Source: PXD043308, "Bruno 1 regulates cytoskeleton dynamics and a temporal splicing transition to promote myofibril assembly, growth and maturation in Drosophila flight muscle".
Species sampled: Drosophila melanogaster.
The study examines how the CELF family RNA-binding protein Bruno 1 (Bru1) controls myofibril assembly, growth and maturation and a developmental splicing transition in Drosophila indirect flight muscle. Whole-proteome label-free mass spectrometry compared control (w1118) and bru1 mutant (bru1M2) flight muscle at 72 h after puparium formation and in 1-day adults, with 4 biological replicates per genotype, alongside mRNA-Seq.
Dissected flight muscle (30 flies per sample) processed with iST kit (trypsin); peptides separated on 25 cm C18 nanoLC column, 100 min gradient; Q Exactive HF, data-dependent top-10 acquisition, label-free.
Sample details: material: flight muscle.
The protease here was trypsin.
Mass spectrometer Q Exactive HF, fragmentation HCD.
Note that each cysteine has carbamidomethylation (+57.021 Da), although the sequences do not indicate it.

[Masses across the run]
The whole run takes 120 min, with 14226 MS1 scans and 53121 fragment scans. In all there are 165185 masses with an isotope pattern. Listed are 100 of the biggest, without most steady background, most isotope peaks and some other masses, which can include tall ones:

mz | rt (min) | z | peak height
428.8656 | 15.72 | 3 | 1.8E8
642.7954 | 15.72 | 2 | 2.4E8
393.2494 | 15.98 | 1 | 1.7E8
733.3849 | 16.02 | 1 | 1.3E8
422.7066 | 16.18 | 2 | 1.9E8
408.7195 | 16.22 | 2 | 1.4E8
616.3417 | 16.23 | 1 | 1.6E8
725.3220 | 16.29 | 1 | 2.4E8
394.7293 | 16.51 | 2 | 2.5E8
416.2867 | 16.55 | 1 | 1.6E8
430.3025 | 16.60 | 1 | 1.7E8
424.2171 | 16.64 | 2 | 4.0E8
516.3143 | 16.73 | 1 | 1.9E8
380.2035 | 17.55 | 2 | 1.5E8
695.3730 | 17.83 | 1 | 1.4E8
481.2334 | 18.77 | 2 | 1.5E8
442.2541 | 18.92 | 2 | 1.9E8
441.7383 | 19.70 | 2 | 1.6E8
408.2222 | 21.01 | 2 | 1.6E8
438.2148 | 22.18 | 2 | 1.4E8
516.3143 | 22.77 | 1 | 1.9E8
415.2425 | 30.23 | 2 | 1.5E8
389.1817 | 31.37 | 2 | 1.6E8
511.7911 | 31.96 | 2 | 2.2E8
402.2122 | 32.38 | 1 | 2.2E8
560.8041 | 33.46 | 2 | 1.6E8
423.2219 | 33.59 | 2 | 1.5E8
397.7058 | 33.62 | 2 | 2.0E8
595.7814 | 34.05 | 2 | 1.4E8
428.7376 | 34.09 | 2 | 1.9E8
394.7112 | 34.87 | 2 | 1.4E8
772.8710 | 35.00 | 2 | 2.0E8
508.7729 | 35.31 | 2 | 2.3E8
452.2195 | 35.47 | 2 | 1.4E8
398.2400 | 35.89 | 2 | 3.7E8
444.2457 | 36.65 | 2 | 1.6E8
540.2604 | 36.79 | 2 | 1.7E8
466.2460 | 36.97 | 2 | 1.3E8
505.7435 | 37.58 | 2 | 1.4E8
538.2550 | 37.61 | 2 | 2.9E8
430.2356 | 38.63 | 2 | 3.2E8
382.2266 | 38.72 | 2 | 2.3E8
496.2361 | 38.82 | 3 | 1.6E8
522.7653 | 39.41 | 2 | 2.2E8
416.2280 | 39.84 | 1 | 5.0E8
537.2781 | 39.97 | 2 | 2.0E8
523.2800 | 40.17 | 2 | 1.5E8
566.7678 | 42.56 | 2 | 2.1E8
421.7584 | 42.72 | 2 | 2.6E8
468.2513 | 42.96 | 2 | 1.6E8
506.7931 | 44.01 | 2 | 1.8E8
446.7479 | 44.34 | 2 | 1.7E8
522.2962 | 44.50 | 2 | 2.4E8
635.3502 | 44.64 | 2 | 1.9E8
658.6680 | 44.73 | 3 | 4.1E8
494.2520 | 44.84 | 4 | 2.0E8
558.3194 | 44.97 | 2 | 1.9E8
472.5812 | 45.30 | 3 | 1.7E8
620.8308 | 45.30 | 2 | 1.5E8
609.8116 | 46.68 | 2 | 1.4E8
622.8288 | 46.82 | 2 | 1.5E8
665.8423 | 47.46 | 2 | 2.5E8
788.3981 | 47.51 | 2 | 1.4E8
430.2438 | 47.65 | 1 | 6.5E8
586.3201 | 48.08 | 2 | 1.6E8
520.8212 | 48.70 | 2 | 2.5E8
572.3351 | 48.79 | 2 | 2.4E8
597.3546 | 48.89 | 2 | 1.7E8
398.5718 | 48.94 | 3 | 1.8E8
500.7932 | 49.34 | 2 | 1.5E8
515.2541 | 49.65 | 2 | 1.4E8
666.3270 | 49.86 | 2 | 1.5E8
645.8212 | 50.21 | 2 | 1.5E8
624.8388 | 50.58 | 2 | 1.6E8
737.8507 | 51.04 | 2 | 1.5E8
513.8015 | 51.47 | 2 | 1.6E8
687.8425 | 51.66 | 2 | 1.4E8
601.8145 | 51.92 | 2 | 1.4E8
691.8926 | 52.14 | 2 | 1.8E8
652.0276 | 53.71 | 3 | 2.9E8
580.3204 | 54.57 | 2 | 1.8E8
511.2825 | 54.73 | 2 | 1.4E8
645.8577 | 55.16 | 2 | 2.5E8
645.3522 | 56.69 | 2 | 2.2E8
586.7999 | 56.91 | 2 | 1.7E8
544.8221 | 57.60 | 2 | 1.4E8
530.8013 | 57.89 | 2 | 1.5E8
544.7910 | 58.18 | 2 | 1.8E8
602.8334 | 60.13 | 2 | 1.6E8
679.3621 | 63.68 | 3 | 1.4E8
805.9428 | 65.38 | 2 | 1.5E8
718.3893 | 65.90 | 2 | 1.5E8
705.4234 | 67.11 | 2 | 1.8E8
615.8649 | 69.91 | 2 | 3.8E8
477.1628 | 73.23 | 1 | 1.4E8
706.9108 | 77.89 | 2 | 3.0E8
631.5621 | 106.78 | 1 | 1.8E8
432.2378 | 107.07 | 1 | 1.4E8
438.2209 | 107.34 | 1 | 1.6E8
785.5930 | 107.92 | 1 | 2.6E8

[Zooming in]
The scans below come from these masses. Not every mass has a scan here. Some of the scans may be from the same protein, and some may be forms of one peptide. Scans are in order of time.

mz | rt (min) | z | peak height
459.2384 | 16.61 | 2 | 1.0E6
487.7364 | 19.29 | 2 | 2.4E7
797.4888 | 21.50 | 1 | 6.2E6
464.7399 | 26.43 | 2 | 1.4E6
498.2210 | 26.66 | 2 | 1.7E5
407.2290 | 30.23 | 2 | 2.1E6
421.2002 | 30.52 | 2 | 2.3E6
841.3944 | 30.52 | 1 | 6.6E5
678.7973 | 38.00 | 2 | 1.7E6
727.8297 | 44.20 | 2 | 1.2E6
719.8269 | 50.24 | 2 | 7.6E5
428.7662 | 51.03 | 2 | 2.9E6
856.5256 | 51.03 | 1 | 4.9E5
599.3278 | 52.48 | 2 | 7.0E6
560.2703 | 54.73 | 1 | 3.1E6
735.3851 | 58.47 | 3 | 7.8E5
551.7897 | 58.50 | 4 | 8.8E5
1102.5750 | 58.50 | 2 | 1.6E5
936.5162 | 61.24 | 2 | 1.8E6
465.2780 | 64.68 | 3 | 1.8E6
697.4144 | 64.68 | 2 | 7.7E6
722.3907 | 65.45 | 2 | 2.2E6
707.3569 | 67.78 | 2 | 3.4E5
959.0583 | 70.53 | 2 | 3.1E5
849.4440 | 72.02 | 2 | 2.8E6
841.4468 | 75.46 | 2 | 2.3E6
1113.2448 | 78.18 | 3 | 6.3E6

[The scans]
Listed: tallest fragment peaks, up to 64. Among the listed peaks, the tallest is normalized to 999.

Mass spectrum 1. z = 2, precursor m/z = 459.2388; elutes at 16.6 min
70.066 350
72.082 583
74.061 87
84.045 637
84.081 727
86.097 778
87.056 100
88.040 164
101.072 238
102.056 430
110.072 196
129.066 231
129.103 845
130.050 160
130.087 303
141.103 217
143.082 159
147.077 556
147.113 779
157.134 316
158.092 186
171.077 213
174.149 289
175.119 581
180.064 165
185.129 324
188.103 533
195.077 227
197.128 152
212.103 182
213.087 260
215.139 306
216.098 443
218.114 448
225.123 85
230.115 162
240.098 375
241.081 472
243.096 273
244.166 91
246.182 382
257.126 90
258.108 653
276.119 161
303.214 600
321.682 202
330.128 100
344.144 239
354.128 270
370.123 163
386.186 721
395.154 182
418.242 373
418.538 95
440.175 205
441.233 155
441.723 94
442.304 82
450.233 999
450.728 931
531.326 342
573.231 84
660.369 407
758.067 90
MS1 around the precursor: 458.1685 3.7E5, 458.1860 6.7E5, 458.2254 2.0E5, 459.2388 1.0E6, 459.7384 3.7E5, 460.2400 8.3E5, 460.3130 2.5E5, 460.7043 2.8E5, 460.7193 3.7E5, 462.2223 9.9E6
Marked peaks: {"147.113": "y(1) +K", "303.214": "y(2) +R", "418.242": "y(3) +D", "531.326": "y(4) +L", "660.369": "y(5) +E", "258.108": "b(2) +QE", "386.186": "b(6)++", "129.103": "y(1)-H2O", "130.087": "y(1)-NH3", "321.682": "y(5)-H2O++", "240.098": "b(2)-H2O", "241.081": "b(2)-NH3", "370.123": "b(3)-NH3", "101.072": "a(1)", "230.115": "a(2)", "450.233": "prec-H2O++", "450.728": "prec-NH3++", "84.045": "imm E-H2O", "84.081": "imm K-NH3", "86.097": "imm L/I", "88.040": "imm D", "102.056": "imm E"}
Sequence: QEELDRK
Estimated confidence: confident, 98%
Other possibilities: none

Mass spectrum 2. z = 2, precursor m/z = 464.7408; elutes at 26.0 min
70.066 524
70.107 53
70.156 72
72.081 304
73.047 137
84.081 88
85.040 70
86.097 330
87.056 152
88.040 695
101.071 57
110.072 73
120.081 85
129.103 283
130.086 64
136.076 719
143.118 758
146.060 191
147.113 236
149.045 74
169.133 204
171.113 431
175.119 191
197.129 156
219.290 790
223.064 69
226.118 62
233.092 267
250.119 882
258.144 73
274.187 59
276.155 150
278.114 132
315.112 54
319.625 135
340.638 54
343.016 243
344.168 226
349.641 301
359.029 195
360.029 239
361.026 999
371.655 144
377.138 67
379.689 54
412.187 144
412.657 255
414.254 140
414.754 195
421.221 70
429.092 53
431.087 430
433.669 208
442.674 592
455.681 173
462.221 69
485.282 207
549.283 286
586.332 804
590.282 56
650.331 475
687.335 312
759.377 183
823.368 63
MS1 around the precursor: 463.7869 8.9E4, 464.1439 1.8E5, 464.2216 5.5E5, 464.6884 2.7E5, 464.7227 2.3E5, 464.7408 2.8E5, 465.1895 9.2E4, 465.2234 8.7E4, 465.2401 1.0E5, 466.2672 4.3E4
Marked peaks: {"147.113": "y(1) +K", "276.155": "y(2) +E", "462.221": "y(4) +AD", "590.282": "y(5) +Q", "687.335": "y(6) +P", "344.168": "y(6)++", "379.689": "y(7)++ +A", "171.113": "b(2) +GI", "129.103": "y(1)-H2O", "130.086": "y(1)-NH3", "258.144": "y(2)-H2O", "143.118": "a(2)", "70.066": "imm P", "84.081": "imm K-NH3", "86.097": "imm L/I", "88.040": "imm D", "101.071": "imm Q"}
Sequence: GIAPQADEK
Estimated confidence: confident, 99%
Other possibilities: none

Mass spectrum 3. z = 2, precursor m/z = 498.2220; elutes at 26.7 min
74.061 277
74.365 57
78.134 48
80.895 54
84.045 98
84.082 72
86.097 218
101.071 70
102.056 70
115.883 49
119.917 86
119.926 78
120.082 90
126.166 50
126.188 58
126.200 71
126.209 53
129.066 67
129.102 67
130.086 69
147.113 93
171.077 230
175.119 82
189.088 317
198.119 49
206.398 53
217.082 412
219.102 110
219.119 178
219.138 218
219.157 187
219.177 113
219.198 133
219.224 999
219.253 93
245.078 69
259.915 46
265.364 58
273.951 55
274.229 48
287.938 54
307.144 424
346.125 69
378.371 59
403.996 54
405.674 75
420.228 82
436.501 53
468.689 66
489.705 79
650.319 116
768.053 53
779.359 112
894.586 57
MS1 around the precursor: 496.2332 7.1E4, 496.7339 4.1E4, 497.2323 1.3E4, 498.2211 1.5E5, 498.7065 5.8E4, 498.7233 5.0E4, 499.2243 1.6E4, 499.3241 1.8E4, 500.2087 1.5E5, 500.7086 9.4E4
Marked peaks: {"147.113": "y(1) +K", "307.144": "y(2) +C", "420.228": "y(3) +I", "650.319": "y(5) +TE", "779.359": "y(6) +E", "217.082": "b(2) +TD", "346.125": "b(3) +E", "129.102": "y(1)-H2O", "130.086": "y(1)-NH3", "74.061": "a(1)", "189.088": "a(2)", "489.705": "prec-NH3++", "84.045": "imm E-H2O", "84.082": "imm K-NH3", "86.097": "imm L/I", "102.056": "imm E"}
Sequence: TDETEICK
Estimated confidence: confident, 99%
Other possibilities: none

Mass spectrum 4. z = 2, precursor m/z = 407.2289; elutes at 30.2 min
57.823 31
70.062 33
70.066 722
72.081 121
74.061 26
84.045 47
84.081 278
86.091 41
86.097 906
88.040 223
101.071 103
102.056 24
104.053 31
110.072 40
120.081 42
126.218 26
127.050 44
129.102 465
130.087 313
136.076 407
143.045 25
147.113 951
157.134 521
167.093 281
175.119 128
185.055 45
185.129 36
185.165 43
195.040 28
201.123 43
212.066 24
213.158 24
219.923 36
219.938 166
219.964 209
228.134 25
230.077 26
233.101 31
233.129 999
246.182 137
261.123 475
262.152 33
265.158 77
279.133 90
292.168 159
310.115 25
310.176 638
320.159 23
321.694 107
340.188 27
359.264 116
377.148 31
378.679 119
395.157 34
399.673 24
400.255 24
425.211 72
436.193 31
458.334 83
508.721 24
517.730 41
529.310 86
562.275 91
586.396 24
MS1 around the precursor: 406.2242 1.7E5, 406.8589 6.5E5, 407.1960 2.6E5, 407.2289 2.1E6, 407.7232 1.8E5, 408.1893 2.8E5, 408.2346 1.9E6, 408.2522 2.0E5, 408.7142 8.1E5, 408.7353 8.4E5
Marked peaks: no ion series assigned
Sequence: unidentified

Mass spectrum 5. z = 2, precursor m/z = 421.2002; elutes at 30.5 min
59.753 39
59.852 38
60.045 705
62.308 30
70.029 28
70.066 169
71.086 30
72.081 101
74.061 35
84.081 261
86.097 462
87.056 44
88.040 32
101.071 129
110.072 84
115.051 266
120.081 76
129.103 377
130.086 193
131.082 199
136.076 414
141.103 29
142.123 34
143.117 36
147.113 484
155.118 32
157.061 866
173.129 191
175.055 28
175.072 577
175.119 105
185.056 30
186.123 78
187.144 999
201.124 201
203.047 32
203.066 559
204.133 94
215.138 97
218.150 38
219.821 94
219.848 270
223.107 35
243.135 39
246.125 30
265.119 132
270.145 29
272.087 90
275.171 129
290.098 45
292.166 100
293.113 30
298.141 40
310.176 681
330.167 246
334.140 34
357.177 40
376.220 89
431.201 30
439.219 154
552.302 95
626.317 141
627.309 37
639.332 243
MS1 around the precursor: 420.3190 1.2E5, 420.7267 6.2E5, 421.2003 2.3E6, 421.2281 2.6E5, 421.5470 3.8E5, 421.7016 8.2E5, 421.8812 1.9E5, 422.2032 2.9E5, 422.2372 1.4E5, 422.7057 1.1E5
Marked peaks: {"147.113": "y(1) +K", "310.176": "y(2) +Y", "439.219": "y(3) +E", "552.302": "y(4) +L", "639.332": "y(5) +S", "203.066": "b(2) +SD", "290.098": "b(3) +S", "129.103": "y(1)-H2O", "130.086": "y(1)-NH3", "292.166": "y(2)-H2O", "185.056": "b(2)-H2O", "272.087": "b(3)-H2O", "60.045": "a(1)", "175.072": "a(2)", "173.129": "SL-CO internal", "201.124": "SL internal", "215.138": "LE-CO internal", "243.135": "LE internal", "265.119": "EY-CO internal", "293.113": "EY internal", "330.167": "SLE internal", "84.081": "imm K-NH3", "86.097": "imm L/I", "88.040": "imm D", "136.076": "imm Y"}
Sequence: SDSLEYK
Estimated confidence: confident, 99%
Other possibilities: none

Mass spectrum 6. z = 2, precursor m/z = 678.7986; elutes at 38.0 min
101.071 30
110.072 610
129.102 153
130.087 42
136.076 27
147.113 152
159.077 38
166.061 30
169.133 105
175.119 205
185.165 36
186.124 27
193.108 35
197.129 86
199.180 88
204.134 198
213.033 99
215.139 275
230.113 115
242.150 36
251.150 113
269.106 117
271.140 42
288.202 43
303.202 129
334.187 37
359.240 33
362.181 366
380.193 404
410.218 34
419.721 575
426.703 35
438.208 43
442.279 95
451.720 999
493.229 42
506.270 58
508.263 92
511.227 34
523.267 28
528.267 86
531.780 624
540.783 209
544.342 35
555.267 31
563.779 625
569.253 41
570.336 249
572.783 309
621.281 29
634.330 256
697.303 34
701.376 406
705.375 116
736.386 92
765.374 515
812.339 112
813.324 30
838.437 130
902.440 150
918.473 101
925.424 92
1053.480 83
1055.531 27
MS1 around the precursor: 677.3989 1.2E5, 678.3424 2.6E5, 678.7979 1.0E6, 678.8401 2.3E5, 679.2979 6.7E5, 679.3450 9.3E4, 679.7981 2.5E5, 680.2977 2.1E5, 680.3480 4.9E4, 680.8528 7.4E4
Marked peaks: no ion series assigned
Sequence: none found
A peptide near this m/z would explain some peaks: SAAAHMQDIQVGK [z=2] - y(1) 147.113, b(2) 159.077, y(2) 204.134, b(3) 230.113, y(3) 303.202, b(5) 438.208, y(5) 544.342, b(6) 569.253, b(8) 812.339, y(8) 918.473, b(9) 925.424, b(10) 1053.480, y(9) 1055.531

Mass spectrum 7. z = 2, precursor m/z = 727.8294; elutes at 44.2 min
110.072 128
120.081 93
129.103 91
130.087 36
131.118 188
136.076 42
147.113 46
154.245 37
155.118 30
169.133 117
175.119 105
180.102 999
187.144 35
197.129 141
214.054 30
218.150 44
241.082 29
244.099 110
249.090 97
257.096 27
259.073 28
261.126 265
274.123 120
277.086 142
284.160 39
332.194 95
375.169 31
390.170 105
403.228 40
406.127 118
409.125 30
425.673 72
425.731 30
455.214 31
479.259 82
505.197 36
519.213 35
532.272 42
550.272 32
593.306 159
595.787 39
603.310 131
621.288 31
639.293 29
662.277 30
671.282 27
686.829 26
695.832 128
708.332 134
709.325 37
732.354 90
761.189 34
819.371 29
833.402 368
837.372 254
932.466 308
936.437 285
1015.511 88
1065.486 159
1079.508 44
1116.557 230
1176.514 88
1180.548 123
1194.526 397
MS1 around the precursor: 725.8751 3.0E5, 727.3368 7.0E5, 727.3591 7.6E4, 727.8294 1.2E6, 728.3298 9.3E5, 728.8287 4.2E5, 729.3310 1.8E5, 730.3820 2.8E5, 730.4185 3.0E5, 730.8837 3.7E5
Marked peaks: {"147.113": "y(1) +K", "218.150": "y(2) +A", "332.194": "y(3) +N", "479.259": "y(4) +F", "593.306": "y(5) +N", "708.332": "y(6) +D", "837.372": "y(7) +E", "936.437": "y(8) +V", "1065.486": "y(9) +E", "1194.526": "y(10) +E", "671.282": "y(11)++ +M[+15.9949]", "261.126": "b(2) +IM[+15.9949]", "390.170": "b(3) +E", "519.213": "b(4) +E", "129.103": "y(1)-H2O", "130.087": "y(1)-NH3", "819.371": "y(7)-H2O", "1176.514": "y(10)-H2O", "662.277": "y(11)-H2O++", "197.129": "b(2)-CH4SO", "455.214": "b(4)-CH4SO", "695.832": "prec-CH4SO++", "406.127": "M[+15.9949]EE internal", "505.197": "M[+15.9949]EEV internal", "120.081": "imm F"}
Sequence: IM[+15.9949]EEVEDNFNAK
Estimated confidence: confident, 99%
Other possibilities: none
Probably mixed in: LCTM[+15.9949]VTEAEVER [z=2] - y(1) 175.119, b(2) 274.123, b(3) 375.169, y(3) 403.228, y(4) 532.272, y(5) 603.310, y(6) 732.354, y(7) 833.402, y(8) 932.466, y(9) 1079.508, y(10) 1180.548

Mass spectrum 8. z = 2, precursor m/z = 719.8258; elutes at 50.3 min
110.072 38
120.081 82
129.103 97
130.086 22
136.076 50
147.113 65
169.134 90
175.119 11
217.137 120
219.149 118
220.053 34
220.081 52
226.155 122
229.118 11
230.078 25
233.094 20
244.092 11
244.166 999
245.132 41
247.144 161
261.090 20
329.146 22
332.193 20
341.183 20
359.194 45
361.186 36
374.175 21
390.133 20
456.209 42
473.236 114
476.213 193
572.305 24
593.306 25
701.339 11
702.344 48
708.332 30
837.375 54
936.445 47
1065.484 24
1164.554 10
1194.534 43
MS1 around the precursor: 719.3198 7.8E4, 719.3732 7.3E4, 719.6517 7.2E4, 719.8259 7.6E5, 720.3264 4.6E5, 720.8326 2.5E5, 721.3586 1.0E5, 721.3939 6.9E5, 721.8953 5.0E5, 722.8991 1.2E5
Compared with scan 7, this peptide measures about 16.01 Da lighter. Recurring here: scan 7's y(1), y(3), y(5), y(6), y(7), y(8), y(9) and y(10).
Marked peaks: {"147.113": "y(1) +K", "332.193": "y(3) +NA", "593.306": "y(5) +NF", "708.332": "y(6) +D", "837.375": "y(7) +E", "936.445": "y(8) +V", "1065.484": "y(9) +E", "1194.534": "y(10) +E", "245.132": "b(2) +IM", "374.175": "b(3) +E", "129.103": "y(1)-H2O", "130.086": "y(1)-NH3", "217.137": "a(2)", "120.081": "imm F"}
Sequence: IMEEVEDNFNAK
Estimated confidence: fairly confident, 90%
Other possibilities: none

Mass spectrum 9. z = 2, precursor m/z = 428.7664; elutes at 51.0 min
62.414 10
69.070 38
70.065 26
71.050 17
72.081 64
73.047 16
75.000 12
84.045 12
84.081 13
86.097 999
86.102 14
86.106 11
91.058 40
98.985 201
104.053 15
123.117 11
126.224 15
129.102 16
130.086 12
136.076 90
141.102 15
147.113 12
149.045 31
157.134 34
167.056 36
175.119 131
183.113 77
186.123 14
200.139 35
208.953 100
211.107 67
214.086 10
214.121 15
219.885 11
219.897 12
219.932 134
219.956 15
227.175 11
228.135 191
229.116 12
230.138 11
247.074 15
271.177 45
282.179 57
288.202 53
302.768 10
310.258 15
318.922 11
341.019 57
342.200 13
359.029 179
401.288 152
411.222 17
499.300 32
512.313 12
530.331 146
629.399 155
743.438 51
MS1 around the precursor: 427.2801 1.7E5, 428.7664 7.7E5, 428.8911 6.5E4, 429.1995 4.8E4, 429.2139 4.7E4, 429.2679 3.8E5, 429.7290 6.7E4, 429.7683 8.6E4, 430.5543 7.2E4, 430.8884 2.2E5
Marked peaks: {"175.119": "y(1) +R", "288.202": "y(2) +L", "401.288": "y(3) +I", "530.331": "y(4) +E", "629.399": "y(5) +V", "743.438": "y(6) +N", "228.135": "b(2) +IN", "271.177": "y(2)-NH3", "211.107": "b(2)-NH3", "200.139": "a(2)", "186.123": "NV-CO internal", "214.121": "NV internal", "227.175": "IL internal", "72.081": "imm V", "84.045": "imm E-H2O", "86.097": "imm L/I"}
Sequence: INVEILR
Estimated confidence: confident, 98%
Other possibilities: none

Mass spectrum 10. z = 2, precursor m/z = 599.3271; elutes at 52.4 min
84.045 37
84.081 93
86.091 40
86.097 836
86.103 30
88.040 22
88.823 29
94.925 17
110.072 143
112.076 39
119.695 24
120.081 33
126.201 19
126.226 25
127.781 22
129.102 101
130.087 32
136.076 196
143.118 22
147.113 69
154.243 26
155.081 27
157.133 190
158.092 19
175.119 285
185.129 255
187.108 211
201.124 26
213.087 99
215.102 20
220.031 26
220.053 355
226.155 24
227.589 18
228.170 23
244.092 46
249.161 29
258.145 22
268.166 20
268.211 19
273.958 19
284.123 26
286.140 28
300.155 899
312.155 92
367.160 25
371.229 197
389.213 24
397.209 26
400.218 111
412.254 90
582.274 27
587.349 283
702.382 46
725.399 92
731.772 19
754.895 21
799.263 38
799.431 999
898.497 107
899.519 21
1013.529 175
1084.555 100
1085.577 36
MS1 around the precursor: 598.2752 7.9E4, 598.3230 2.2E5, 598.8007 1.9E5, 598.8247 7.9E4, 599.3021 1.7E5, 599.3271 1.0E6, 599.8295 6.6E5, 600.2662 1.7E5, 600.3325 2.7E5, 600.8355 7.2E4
Marked peaks: {"175.119": "y(1) +R", "389.213": "y(3) +VD", "587.349": "y(5) +VV", "702.382": "y(6) +D", "799.431": "y(7) +P", "400.218": "y(7)++", "898.497": "y(8) +V", "1013.529": "y(9) +D", "1084.555": "y(10) +A", "185.129": "b(2) +IA", "300.155": "b(3) +D", "158.092": "y(1)-NH3", "157.133": "a(2)", "187.108": "DV-CO internal", "213.087": "PD internal", "215.102": "DV internal", "286.140": "ADV internal", "312.155": "DVP internal", "86.097": "imm L/I", "88.040": "imm D"}
Sequence: IADVPDVVVDR
Estimated confidence: confident, 99%
Other possibilities: none

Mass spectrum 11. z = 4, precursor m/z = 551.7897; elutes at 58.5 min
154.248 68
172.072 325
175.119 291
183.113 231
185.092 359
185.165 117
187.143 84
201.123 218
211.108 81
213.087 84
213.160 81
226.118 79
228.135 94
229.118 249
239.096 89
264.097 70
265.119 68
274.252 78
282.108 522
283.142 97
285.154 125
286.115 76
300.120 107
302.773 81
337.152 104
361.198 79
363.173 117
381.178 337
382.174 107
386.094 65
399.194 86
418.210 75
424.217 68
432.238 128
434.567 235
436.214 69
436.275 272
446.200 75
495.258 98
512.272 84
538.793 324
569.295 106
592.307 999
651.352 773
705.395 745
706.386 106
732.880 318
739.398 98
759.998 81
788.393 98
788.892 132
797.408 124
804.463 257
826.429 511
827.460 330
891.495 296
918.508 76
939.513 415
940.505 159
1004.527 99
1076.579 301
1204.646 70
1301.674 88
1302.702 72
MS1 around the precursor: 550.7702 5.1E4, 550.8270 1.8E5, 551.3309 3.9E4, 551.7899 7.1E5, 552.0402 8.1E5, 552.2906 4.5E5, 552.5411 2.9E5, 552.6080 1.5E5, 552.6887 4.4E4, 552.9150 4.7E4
Marked peaks: {"175.119": "y(1) +R", "361.198": "y(2) +W", "432.238": "y(3) +A", "569.295": "y(4) +H", "739.398": "y(6) +GL", "826.429": "y(7) +S", "939.513": "y(8) +L", "1076.579": "y(9) +H", "538.793": "y(9)++", "1204.646": "y(10) +Q", "1301.674": "y(11) +P", "651.352": "y(11)++", "434.567": "y(11)+++", "732.880": "y(12)++ +Y", "797.408": "y(13)++ +E", "228.135": "b(2) +LN", "285.154": "b(3) +G", "399.194": "b(4) +N", "788.393": "y(13)-H2O++", "788.892": "y(13)-NH3++", "211.108": "b(2)-NH3", "382.174": "b(4)-NH3", "495.258": "b(5)-NH3", "286.115": "NGN internal"}
Sequence: LNGNLVEYPQHLSGLHAWR
Estimated confidence: confident, 99%
Other possibilities: none

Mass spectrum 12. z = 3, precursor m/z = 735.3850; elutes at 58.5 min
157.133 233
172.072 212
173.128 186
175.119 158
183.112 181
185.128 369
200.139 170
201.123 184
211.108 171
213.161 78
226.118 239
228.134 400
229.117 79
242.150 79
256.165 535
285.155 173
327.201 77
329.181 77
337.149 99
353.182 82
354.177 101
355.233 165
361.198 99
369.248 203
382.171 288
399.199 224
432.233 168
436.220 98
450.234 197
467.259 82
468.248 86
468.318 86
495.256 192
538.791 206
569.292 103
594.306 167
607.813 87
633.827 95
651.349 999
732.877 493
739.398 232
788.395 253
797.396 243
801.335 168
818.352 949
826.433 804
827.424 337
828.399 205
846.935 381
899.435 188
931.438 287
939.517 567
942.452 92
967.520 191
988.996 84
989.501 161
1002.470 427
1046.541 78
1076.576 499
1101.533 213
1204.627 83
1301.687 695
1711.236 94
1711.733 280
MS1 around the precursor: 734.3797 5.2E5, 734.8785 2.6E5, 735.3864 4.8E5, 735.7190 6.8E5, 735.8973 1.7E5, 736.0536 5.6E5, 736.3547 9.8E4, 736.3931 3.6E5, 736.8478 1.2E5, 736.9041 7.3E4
Same neutral mass as scan 11, at another charge and at about the same time. The peaks in common include that scan's y(8), y(9), y(9)++, y(10), y(11), y(11)++, y(12)++ and y(13)++.
Marked peaks: {"175.119": "y(1) +R", "361.198": "y(2) +W", "432.233": "y(3) +A", "569.292": "y(4) +H", "739.398": "y(6) +GL", "826.433": "y(7) +S", "939.517": "y(8) +L", "1076.576": "y(9) +H", "538.791": "y(9)++", "1204.627": "y(10) +Q", "1301.687": "y(11) +P", "651.349": "y(11)++", "732.877": "y(12)++ +Y", "797.396": "y(13)++ +E", "846.935": "y(14)++ +V", "988.996": "y(17)++ +GNL", "228.134": "b(2) +LN", "285.155": "b(3) +G", "399.199": "b(4) +N", "594.306": "y(10)-NH3++", "788.395": "y(13)-H2O++", "211.108": "b(2)-NH3", "382.171": "b(4)-NH3", "495.256": "b(5)-NH3", "200.139": "a(2)", "172.072": "NG internal", "173.128": "LS-CO internal", "183.112": "LS-H2O internal", "201.123": "LS internal", "213.161": "LV internal", "226.118": "PQ internal", "229.117": "VE internal", "327.201": "NLV internal", "989.501": "y(17)++ isotope"}
Sequence: LNGNLVEYPQHLSGLHAWR
Estimated confidence: confident, 99%
Other possibilities: none

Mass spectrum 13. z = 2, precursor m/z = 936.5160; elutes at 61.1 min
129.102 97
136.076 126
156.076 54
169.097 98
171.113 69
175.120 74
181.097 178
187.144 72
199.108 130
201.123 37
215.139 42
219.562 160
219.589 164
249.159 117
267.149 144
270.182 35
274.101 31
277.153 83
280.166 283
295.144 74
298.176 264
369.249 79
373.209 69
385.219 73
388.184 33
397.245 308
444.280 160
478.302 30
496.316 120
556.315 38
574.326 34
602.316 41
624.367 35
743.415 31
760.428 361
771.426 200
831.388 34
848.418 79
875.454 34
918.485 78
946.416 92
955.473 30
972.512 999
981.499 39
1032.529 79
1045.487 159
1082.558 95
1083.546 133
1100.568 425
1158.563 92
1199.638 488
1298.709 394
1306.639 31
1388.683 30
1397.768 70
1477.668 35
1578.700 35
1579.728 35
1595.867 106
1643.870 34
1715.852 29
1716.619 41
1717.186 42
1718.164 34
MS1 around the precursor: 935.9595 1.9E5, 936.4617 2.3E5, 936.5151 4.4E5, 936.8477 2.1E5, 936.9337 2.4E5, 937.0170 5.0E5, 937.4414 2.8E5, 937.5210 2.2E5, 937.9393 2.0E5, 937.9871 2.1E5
Marked peaks: {"175.120": "y(1) +R", "760.428": "y(7)", "875.454": "y(8) +D", "972.512": "y(9) +P", "1100.568": "y(10) +Q", "1199.638": "y(11) +V", "1298.709": "y(12) +V", "1397.768": "y(13) +V", "1595.867": "y(15) +PT", "277.153": "b(2) +LY", "574.326": "b(5) +PTV", "385.219": "y(3)-NH3", "743.415": "y(7)-NH3", "955.473": "y(9)-NH3", "1082.558": "y(10)-H2O", "1083.546": "y(10)-NH3", "556.315": "b(5)-H2O", "249.159": "a(2)", "171.113": "PT-CO internal", "181.097": "PT-H2O internal", "187.144": "TI-CO internal", "199.108": "PT internal", "201.123": "TV internal", "215.139": "TI internal", "280.166": "PTV-H2O internal", "298.176": "PTV internal", "397.245": "PTVV internal", "496.316": "PTVVV internal", "624.367": "PTVVVQ internal", "136.076": "imm Y"}
Sequence: LYPTVVVQPDGSTINIR
Estimated confidence: confident, 99%
Other possibilities: none

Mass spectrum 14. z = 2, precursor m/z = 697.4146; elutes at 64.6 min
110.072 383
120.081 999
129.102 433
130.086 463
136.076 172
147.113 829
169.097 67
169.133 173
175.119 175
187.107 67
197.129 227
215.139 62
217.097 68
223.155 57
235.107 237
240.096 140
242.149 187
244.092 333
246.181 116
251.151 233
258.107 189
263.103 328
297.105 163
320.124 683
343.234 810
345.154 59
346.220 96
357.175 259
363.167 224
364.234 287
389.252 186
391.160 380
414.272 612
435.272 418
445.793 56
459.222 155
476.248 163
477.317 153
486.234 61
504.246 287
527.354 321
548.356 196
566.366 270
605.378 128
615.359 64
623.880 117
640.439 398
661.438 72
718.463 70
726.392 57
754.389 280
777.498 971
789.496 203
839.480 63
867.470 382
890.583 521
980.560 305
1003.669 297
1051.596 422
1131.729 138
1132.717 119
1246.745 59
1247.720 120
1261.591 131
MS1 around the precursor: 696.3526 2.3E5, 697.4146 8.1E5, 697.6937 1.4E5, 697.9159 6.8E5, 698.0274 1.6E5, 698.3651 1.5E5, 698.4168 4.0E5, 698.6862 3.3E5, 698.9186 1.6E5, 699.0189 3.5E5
Marked peaks: {"147.113": "y(1) +K", "246.181": "y(2) +V", "343.234": "y(3) +P", "414.272": "y(4) +A", "527.354": "y(5) +I", "640.439": "y(6) +L", "777.498": "y(7) +H", "389.252": "y(7)++", "890.583": "y(8) +I", "445.793": "y(8)++", "1003.669": "y(9) +L", "1131.729": "y(11) +GA", "566.366": "y(11)++", "1246.745": "y(12) +D", "623.880": "y(12)++", "263.103": "b(2) +FD", "320.124": "b(3) +G", "391.160": "b(4) +A", "504.246": "b(5) +L", "754.389": "b(7) +IH", "867.470": "b(8) +L", "980.560": "b(9) +I", "1051.596": "b(10) +A", "1247.720": "b(12) +PV", "129.102": "y(1)-H2O", "130.086": "y(1)-NH3", "486.234": "b(5)-H2O", "615.359": "b(12)-H2O++", "235.107": "a(2)", "363.167": "a(4)", "476.248": "a(5)", "726.392": "a(7)", "839.480": "a(8)", "169.097": "AP internal", "169.133": "PV-CO internal", "197.129": "PV internal", "223.155": "IH-CO internal", "242.149": "GAL internal", "244.092": "DGA internal", "251.151": "IH internal", "357.175": "DGAL internal", "364.234": "LIH internal", "435.272": "ALIH internal", "477.317": "LIHL internal", "110.072": "imm H", "120.081": "imm F"}
Sequence: FDGALIHLIAPVK
Estimated confidence: confident, 99%
Other possibilities: none

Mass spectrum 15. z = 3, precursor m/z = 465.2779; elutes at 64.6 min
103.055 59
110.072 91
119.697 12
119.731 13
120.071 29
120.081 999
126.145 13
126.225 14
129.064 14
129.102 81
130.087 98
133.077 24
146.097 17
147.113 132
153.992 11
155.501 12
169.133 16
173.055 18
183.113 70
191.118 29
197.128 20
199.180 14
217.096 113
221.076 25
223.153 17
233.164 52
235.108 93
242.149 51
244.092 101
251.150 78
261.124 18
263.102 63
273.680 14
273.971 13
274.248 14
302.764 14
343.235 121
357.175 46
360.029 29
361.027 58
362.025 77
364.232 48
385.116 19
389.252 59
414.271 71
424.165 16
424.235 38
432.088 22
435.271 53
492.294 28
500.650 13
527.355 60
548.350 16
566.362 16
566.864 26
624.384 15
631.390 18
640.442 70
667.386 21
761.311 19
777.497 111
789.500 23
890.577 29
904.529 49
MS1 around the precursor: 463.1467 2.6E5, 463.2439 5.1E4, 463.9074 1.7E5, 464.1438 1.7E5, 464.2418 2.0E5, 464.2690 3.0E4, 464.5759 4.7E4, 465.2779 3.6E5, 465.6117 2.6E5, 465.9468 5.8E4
The same neutral mass as scan 14, at another charge and at about the same time. Shared peaks include scan 14's y(3), y(4), y(5), y(6), y(7), y(7)++, y(8) and y(11)++.
Marked peaks: {"147.113": "y(1) +K", "343.235": "y(3) +PV", "414.271": "y(4) +A", "527.355": "y(5) +I", "640.442": "y(6) +L", "777.497": "y(7) +H", "389.252": "y(7)++", "890.577": "y(8) +I", "566.362": "y(11)++ +GAL", "263.102": "b(2) +FD", "129.102": "y(1)-H2O", "130.087": "y(1)-NH3", "235.108": "a(2)", "129.064": "GA internal", "169.133": "PV-CO internal", "173.055": "DG internal", "197.128": "PV internal", "223.153": "IH-CO internal", "242.149": "GAL internal", "244.092": "DGA internal", "251.150": "IH internal", "357.175": "DGAL internal", "364.232": "LIH internal", "435.271": "ALIH internal", "110.072": "imm H", "120.081": "imm F"}
Sequence: FDGALIHLIAPVK
Estimated confidence: confident, 99%
Other possibilities: none

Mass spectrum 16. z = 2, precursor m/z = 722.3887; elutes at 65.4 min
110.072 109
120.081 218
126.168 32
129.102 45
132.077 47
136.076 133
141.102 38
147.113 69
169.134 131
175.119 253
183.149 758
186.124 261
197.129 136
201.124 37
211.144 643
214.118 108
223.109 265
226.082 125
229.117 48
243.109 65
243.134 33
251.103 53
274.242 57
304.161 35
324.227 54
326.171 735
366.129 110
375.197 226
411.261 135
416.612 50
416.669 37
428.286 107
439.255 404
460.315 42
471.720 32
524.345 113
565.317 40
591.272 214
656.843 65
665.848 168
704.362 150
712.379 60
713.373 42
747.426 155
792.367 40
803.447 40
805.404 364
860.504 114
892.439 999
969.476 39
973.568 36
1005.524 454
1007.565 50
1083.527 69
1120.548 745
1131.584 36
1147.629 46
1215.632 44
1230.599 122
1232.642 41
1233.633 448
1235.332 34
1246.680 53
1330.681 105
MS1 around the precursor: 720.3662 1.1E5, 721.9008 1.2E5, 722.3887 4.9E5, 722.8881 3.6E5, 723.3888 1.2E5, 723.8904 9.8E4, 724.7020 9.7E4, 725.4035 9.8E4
Marked peaks: {"175.119": "y(1) +R", "304.161": "y(2) +E", "375.197": "y(3) +A", "591.272": "y(5) +TD", "704.362": "y(6) +L", "805.404": "y(7) +T", "892.439": "y(8) +S", "1005.524": "y(9) +L", "1120.548": "y(10) +D", "1233.633": "y(11) +L", "1330.681": "y(12) +P", "665.848": "y(12)++", "211.144": "b(2) +LP", "324.227": "b(3) +L", "439.255": "b(4) +D", "1215.632": "y(11)-H2O", "656.843": "y(12)-H2O++", "183.149": "a(2)", "411.261": "a(4)", "713.373": "prec-H2O++", "201.124": "LS internal", "229.117": "LD internal", "326.171": "PLD internal"}
Sequence: LPLDLSTLTDAER
Estimated confidence: confident, 99%
Other possibilities: none
Probably mixed in: SYDAFLASESLIK [z=2] - y(1) 147.113, b(2) 251.103, b(3) 366.129, y(4) 460.315, y(7) 747.426, y(8) 860.504

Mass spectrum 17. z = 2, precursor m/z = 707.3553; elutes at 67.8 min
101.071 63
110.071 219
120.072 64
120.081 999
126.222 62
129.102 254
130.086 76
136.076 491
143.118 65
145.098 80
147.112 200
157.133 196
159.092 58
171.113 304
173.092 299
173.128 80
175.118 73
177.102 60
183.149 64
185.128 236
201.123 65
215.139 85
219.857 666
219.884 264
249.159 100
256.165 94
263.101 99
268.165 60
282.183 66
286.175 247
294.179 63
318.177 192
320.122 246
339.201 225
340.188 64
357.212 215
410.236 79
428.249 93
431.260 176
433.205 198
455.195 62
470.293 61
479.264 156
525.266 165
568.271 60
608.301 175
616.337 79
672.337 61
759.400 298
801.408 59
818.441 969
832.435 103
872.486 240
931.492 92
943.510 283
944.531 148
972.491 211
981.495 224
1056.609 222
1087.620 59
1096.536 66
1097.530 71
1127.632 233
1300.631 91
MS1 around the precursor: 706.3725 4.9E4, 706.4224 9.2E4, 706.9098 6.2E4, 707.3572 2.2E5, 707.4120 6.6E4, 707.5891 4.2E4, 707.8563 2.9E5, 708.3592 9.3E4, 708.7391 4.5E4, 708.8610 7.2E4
Marked peaks: {"147.112": "y(1) +K", "294.179": "y(2) +F", "479.264": "y(4) +NA", "608.301": "y(5) +E", "818.441": "y(7) +PI", "981.495": "y(8) +Y", "1096.536": "y(9) +D", "1300.631": "y(11) +GF", "171.113": "b(2) +IG", "318.177": "b(3) +F", "433.205": "b(4) +D", "129.102": "y(1)-H2O", "130.086": "y(1)-NH3", "801.408": "y(7)-NH3", "143.118": "a(2)", "320.122": "GFD internal", "340.188": "PIE internal", "525.266": "PIENA internal", "672.337": "PIENAF internal", "120.081": "imm F", "136.076": "imm Y"}
Sequence: IGFDYPIENAFK
Estimated confidence: confident, 99%
Other possibilities: none
Probably mixed in: TAIALAIAQELGNK [z=2] - b(2) 173.092, b(3) 286.175, b(4) 357.212, y(4) 431.260, b(5) 470.293, y(7) 759.400, y(8) 872.486, y(11) 1127.632

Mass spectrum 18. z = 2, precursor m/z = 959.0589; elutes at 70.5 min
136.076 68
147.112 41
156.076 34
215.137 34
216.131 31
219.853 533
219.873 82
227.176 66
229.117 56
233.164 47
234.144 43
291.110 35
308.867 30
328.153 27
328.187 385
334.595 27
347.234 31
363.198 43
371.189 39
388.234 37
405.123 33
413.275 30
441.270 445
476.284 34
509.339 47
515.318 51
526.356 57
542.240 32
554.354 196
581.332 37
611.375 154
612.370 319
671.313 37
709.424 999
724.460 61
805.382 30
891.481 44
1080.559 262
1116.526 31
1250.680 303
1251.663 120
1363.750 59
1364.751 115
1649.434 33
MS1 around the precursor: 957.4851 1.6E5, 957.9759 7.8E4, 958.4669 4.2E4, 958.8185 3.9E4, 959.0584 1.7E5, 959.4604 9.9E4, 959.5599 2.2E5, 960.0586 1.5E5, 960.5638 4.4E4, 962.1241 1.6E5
Marked peaks: {"147.112": "y(1) +K", "234.144": "y(2) +S", "515.318": "y(5) +PAL", "612.370": "y(6) +P", "709.424": "y(7) +P", "1080.559": "y(11)", "1250.680": "y(13) +GI", "1363.750": "y(14) +I", "229.117": "b(2) +ID", "328.187": "b(3) +V", "441.270": "b(4) +L", "554.354": "b(5) +I", "724.460": "b(7) +IG", "216.131": "y(2)-H2O", "891.481": "y(9)-NH3", "413.275": "a(4)", "526.356": "a(5)", "227.176": "LI internal", "476.284": "PPPAL internal"}
Sequence: IDVLIIGIGDQAPPPALSK
Estimated confidence: confident, 99%
Other possibilities: none

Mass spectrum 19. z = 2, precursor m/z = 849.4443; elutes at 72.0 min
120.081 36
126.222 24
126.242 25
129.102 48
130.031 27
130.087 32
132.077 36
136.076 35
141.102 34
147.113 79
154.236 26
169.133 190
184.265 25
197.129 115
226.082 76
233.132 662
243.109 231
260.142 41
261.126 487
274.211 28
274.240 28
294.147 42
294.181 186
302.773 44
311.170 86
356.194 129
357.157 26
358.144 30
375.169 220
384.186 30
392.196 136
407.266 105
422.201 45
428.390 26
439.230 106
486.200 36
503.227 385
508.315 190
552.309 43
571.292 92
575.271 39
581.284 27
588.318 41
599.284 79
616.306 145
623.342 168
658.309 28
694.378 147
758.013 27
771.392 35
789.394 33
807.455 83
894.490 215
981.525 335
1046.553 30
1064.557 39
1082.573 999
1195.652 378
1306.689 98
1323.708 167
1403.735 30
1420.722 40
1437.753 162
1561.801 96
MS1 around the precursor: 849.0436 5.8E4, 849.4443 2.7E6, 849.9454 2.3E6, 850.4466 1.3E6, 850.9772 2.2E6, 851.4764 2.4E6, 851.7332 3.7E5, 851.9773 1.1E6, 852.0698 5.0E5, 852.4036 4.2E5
Marked peaks: {"147.113": "y(1) +K", "294.181": "y(2) +F", "407.266": "y(3) +L", "508.315": "y(4) +T", "623.342": "y(5) +D", "694.378": "y(6) +A", "807.455": "y(7) +L", "894.490": "y(8) +S", "981.525": "y(9) +S", "1082.573": "y(10) +T", "1195.652": "y(11) +I", "1323.708": "y(12) +Q", "1437.753": "y(13) +N", "261.126": "b(2) +M[+15.9949]L", "375.169": "b(3) +N", "503.227": "b(4) +Q", "616.306": "b(5) +I", "129.102": "y(1)-H2O", "130.087": "y(1)-NH3", "439.230": "y(8)-NH3++", "1064.557": "y(10)-H2O", "1306.689": "y(12)-NH3", "1420.722": "y(13)-NH3", "197.129": "b(2)-CH4SO", "311.170": "b(3)-CH4SO", "357.157": "b(3)-H2O", "358.144": "b(3)-NH3", "486.200": "b(4)-NH3", "599.284": "b(5)-NH3", "233.132": "a(2)", "588.318": "a(5)", "243.109": "NQ internal", "356.194": "LNQ internal", "120.081": "imm F"}
Sequence: M[+15.9949]LNQITSSLADTLFK
Estimated confidence: confident, 99%
Other possibilities: none

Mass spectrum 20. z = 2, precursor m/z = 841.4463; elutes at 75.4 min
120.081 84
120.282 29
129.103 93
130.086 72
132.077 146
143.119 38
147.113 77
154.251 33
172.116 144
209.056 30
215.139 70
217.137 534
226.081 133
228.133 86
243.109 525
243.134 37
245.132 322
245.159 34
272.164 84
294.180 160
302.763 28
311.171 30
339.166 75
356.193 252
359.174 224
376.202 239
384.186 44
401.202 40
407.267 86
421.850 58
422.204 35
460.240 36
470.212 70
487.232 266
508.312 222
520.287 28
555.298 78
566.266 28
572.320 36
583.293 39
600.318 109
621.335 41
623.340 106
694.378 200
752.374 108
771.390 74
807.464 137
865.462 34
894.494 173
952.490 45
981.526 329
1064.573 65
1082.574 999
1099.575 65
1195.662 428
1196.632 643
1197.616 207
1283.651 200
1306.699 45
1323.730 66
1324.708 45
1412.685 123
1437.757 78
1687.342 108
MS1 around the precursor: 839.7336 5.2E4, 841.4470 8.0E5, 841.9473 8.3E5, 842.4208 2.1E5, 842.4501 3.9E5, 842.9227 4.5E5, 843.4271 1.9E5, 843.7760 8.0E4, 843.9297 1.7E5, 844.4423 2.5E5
Against scan 19, this peptide measures about 16.00 Da lighter. Shared peaks include scan 19's y(6), y(7), y(8), y(9), y(10), y(11), y(12) and y(13). Moved by the same mass: scan 19's b(2) to 245.132, b(3) to 359.174, b(4) to 487.232, b(5) to 600.318.
Marked peaks: {"147.113": "y(1) +K", "294.180": "y(2) +F", "407.267": "y(3) +L", "508.312": "y(4) +T", "623.340": "y(5) +D", "694.378": "y(6) +A", "807.464": "y(7) +L", "894.494": "y(8) +S", "981.526": "y(9) +S", "1082.574": "y(10) +T", "1195.662": "y(11) +I", "1323.730": "y(12) +Q", "1437.757": "y(13) +N", "245.132": "b(2) +ML", "359.174": "b(3) +N", "487.232": "b(4) +Q", "600.318": "b(5) +I", "129.103": "y(1)-H2O", "130.086": "y(1)-NH3", "1064.573": "y(10)-H2O", "1306.699": "y(12)-NH3", "470.212": "b(4)-NH3", "583.293": "b(5)-NH3", "217.137": "a(2)", "572.320": "a(5)", "215.139": "IT internal", "228.133": "LN internal", "243.109": "NQ internal", "356.193": "LNQ internal", "120.081": "imm F"}
Sequence: MLNQITSSLADTLFK
Estimated confidence: confident, 99%
Other possibilities: none
Probably mixed in: TGIESPFSLMTTFPR [z=2] - b(4) 401.202, y(4) 520.287, y(5) 621.335, y(6) 752.374, y(7) 865.462, y(8) 952.490, y(11) 1283.651, b(13) 1412.685

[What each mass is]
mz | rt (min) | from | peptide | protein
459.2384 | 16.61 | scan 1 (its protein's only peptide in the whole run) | QEELDRK | Scamp (rests on one peptide)
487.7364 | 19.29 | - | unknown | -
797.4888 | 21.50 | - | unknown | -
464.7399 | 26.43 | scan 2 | GIAPQADEK | apolpp
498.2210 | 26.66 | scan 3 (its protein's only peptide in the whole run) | TDETEICK | Ribosome maturation protein SBDS (B5RJ18) (rests on one peptide)
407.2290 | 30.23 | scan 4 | unknown | -
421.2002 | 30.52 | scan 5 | SDSLEYK | apolpp
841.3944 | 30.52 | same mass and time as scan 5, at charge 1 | SDSLEYK | apolpp
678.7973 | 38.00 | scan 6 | unknown | -
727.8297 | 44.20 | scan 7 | IM[+15.9949]EEVEDNFNAK | mRpL55
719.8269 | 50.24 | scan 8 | IMEEVEDNFNAK | mRpL55
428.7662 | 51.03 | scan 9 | INVEILR | NdufAF3 (or a close relative)
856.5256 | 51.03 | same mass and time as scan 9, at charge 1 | INVEILR | NdufAF3 (or a close relative)
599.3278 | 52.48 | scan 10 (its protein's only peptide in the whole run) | IADVPDVVVDR | SERCA (rests on one peptide)
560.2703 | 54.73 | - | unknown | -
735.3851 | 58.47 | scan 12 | LNGNLVEYPQHLSGLHAWR | apolpp
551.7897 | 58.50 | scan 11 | LNGNLVEYPQHLSGLHAWR | apolpp
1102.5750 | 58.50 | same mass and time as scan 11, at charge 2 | LNGNLVEYPQHLSGLHAWR | apolpp
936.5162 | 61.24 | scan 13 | LYPTVVVQPDGSTINIR | mRpL55
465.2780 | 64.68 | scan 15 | FDGALIHLIAPVK | apolpp
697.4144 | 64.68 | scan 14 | FDGALIHLIAPVK | apolpp
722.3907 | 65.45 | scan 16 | LPLDLSTLTDAER | mRpL55
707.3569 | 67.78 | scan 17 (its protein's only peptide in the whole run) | IGFDYPIENAFK | Cyp12e1 (rests on one peptide)
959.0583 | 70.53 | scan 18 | IDVLIIGIGDQAPPPALSK | NdufAF3
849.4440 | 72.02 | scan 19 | M[+15.9949]LNQITSSLADTLFK | apolpp
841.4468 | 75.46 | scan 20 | MLNQITSSLADTLFK | apolpp
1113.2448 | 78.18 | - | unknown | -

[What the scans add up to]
- Scans 2, 5, 11, 12, 14, 15, 19 and 20: 5 peptides of Apolipophorins (apolpp, Q9V496). These scans cover residues 2857-2875, 3165-3173, 3196-3202, 3219-3231 and 3300-3314 of its 3351 residues.
- Scans 7, 8, 13 and 16: 3 peptides of Large ribosomal subunit protein mL55 (mRpL55, Q9VE04). These scans cover residues 34-50, 60-72 and 87-98 of its 107 residues.
- Scans 9 and 18: 2 peptides of NADH dehydrogenase [ubiquinone] 1 alpha subcomplex assembly factor 3 (NdufAF3, Q9W1H9). These scans cover residues 112-130 and 141-147 of its 196 residues. 1 of the peptides could also come from a close relative.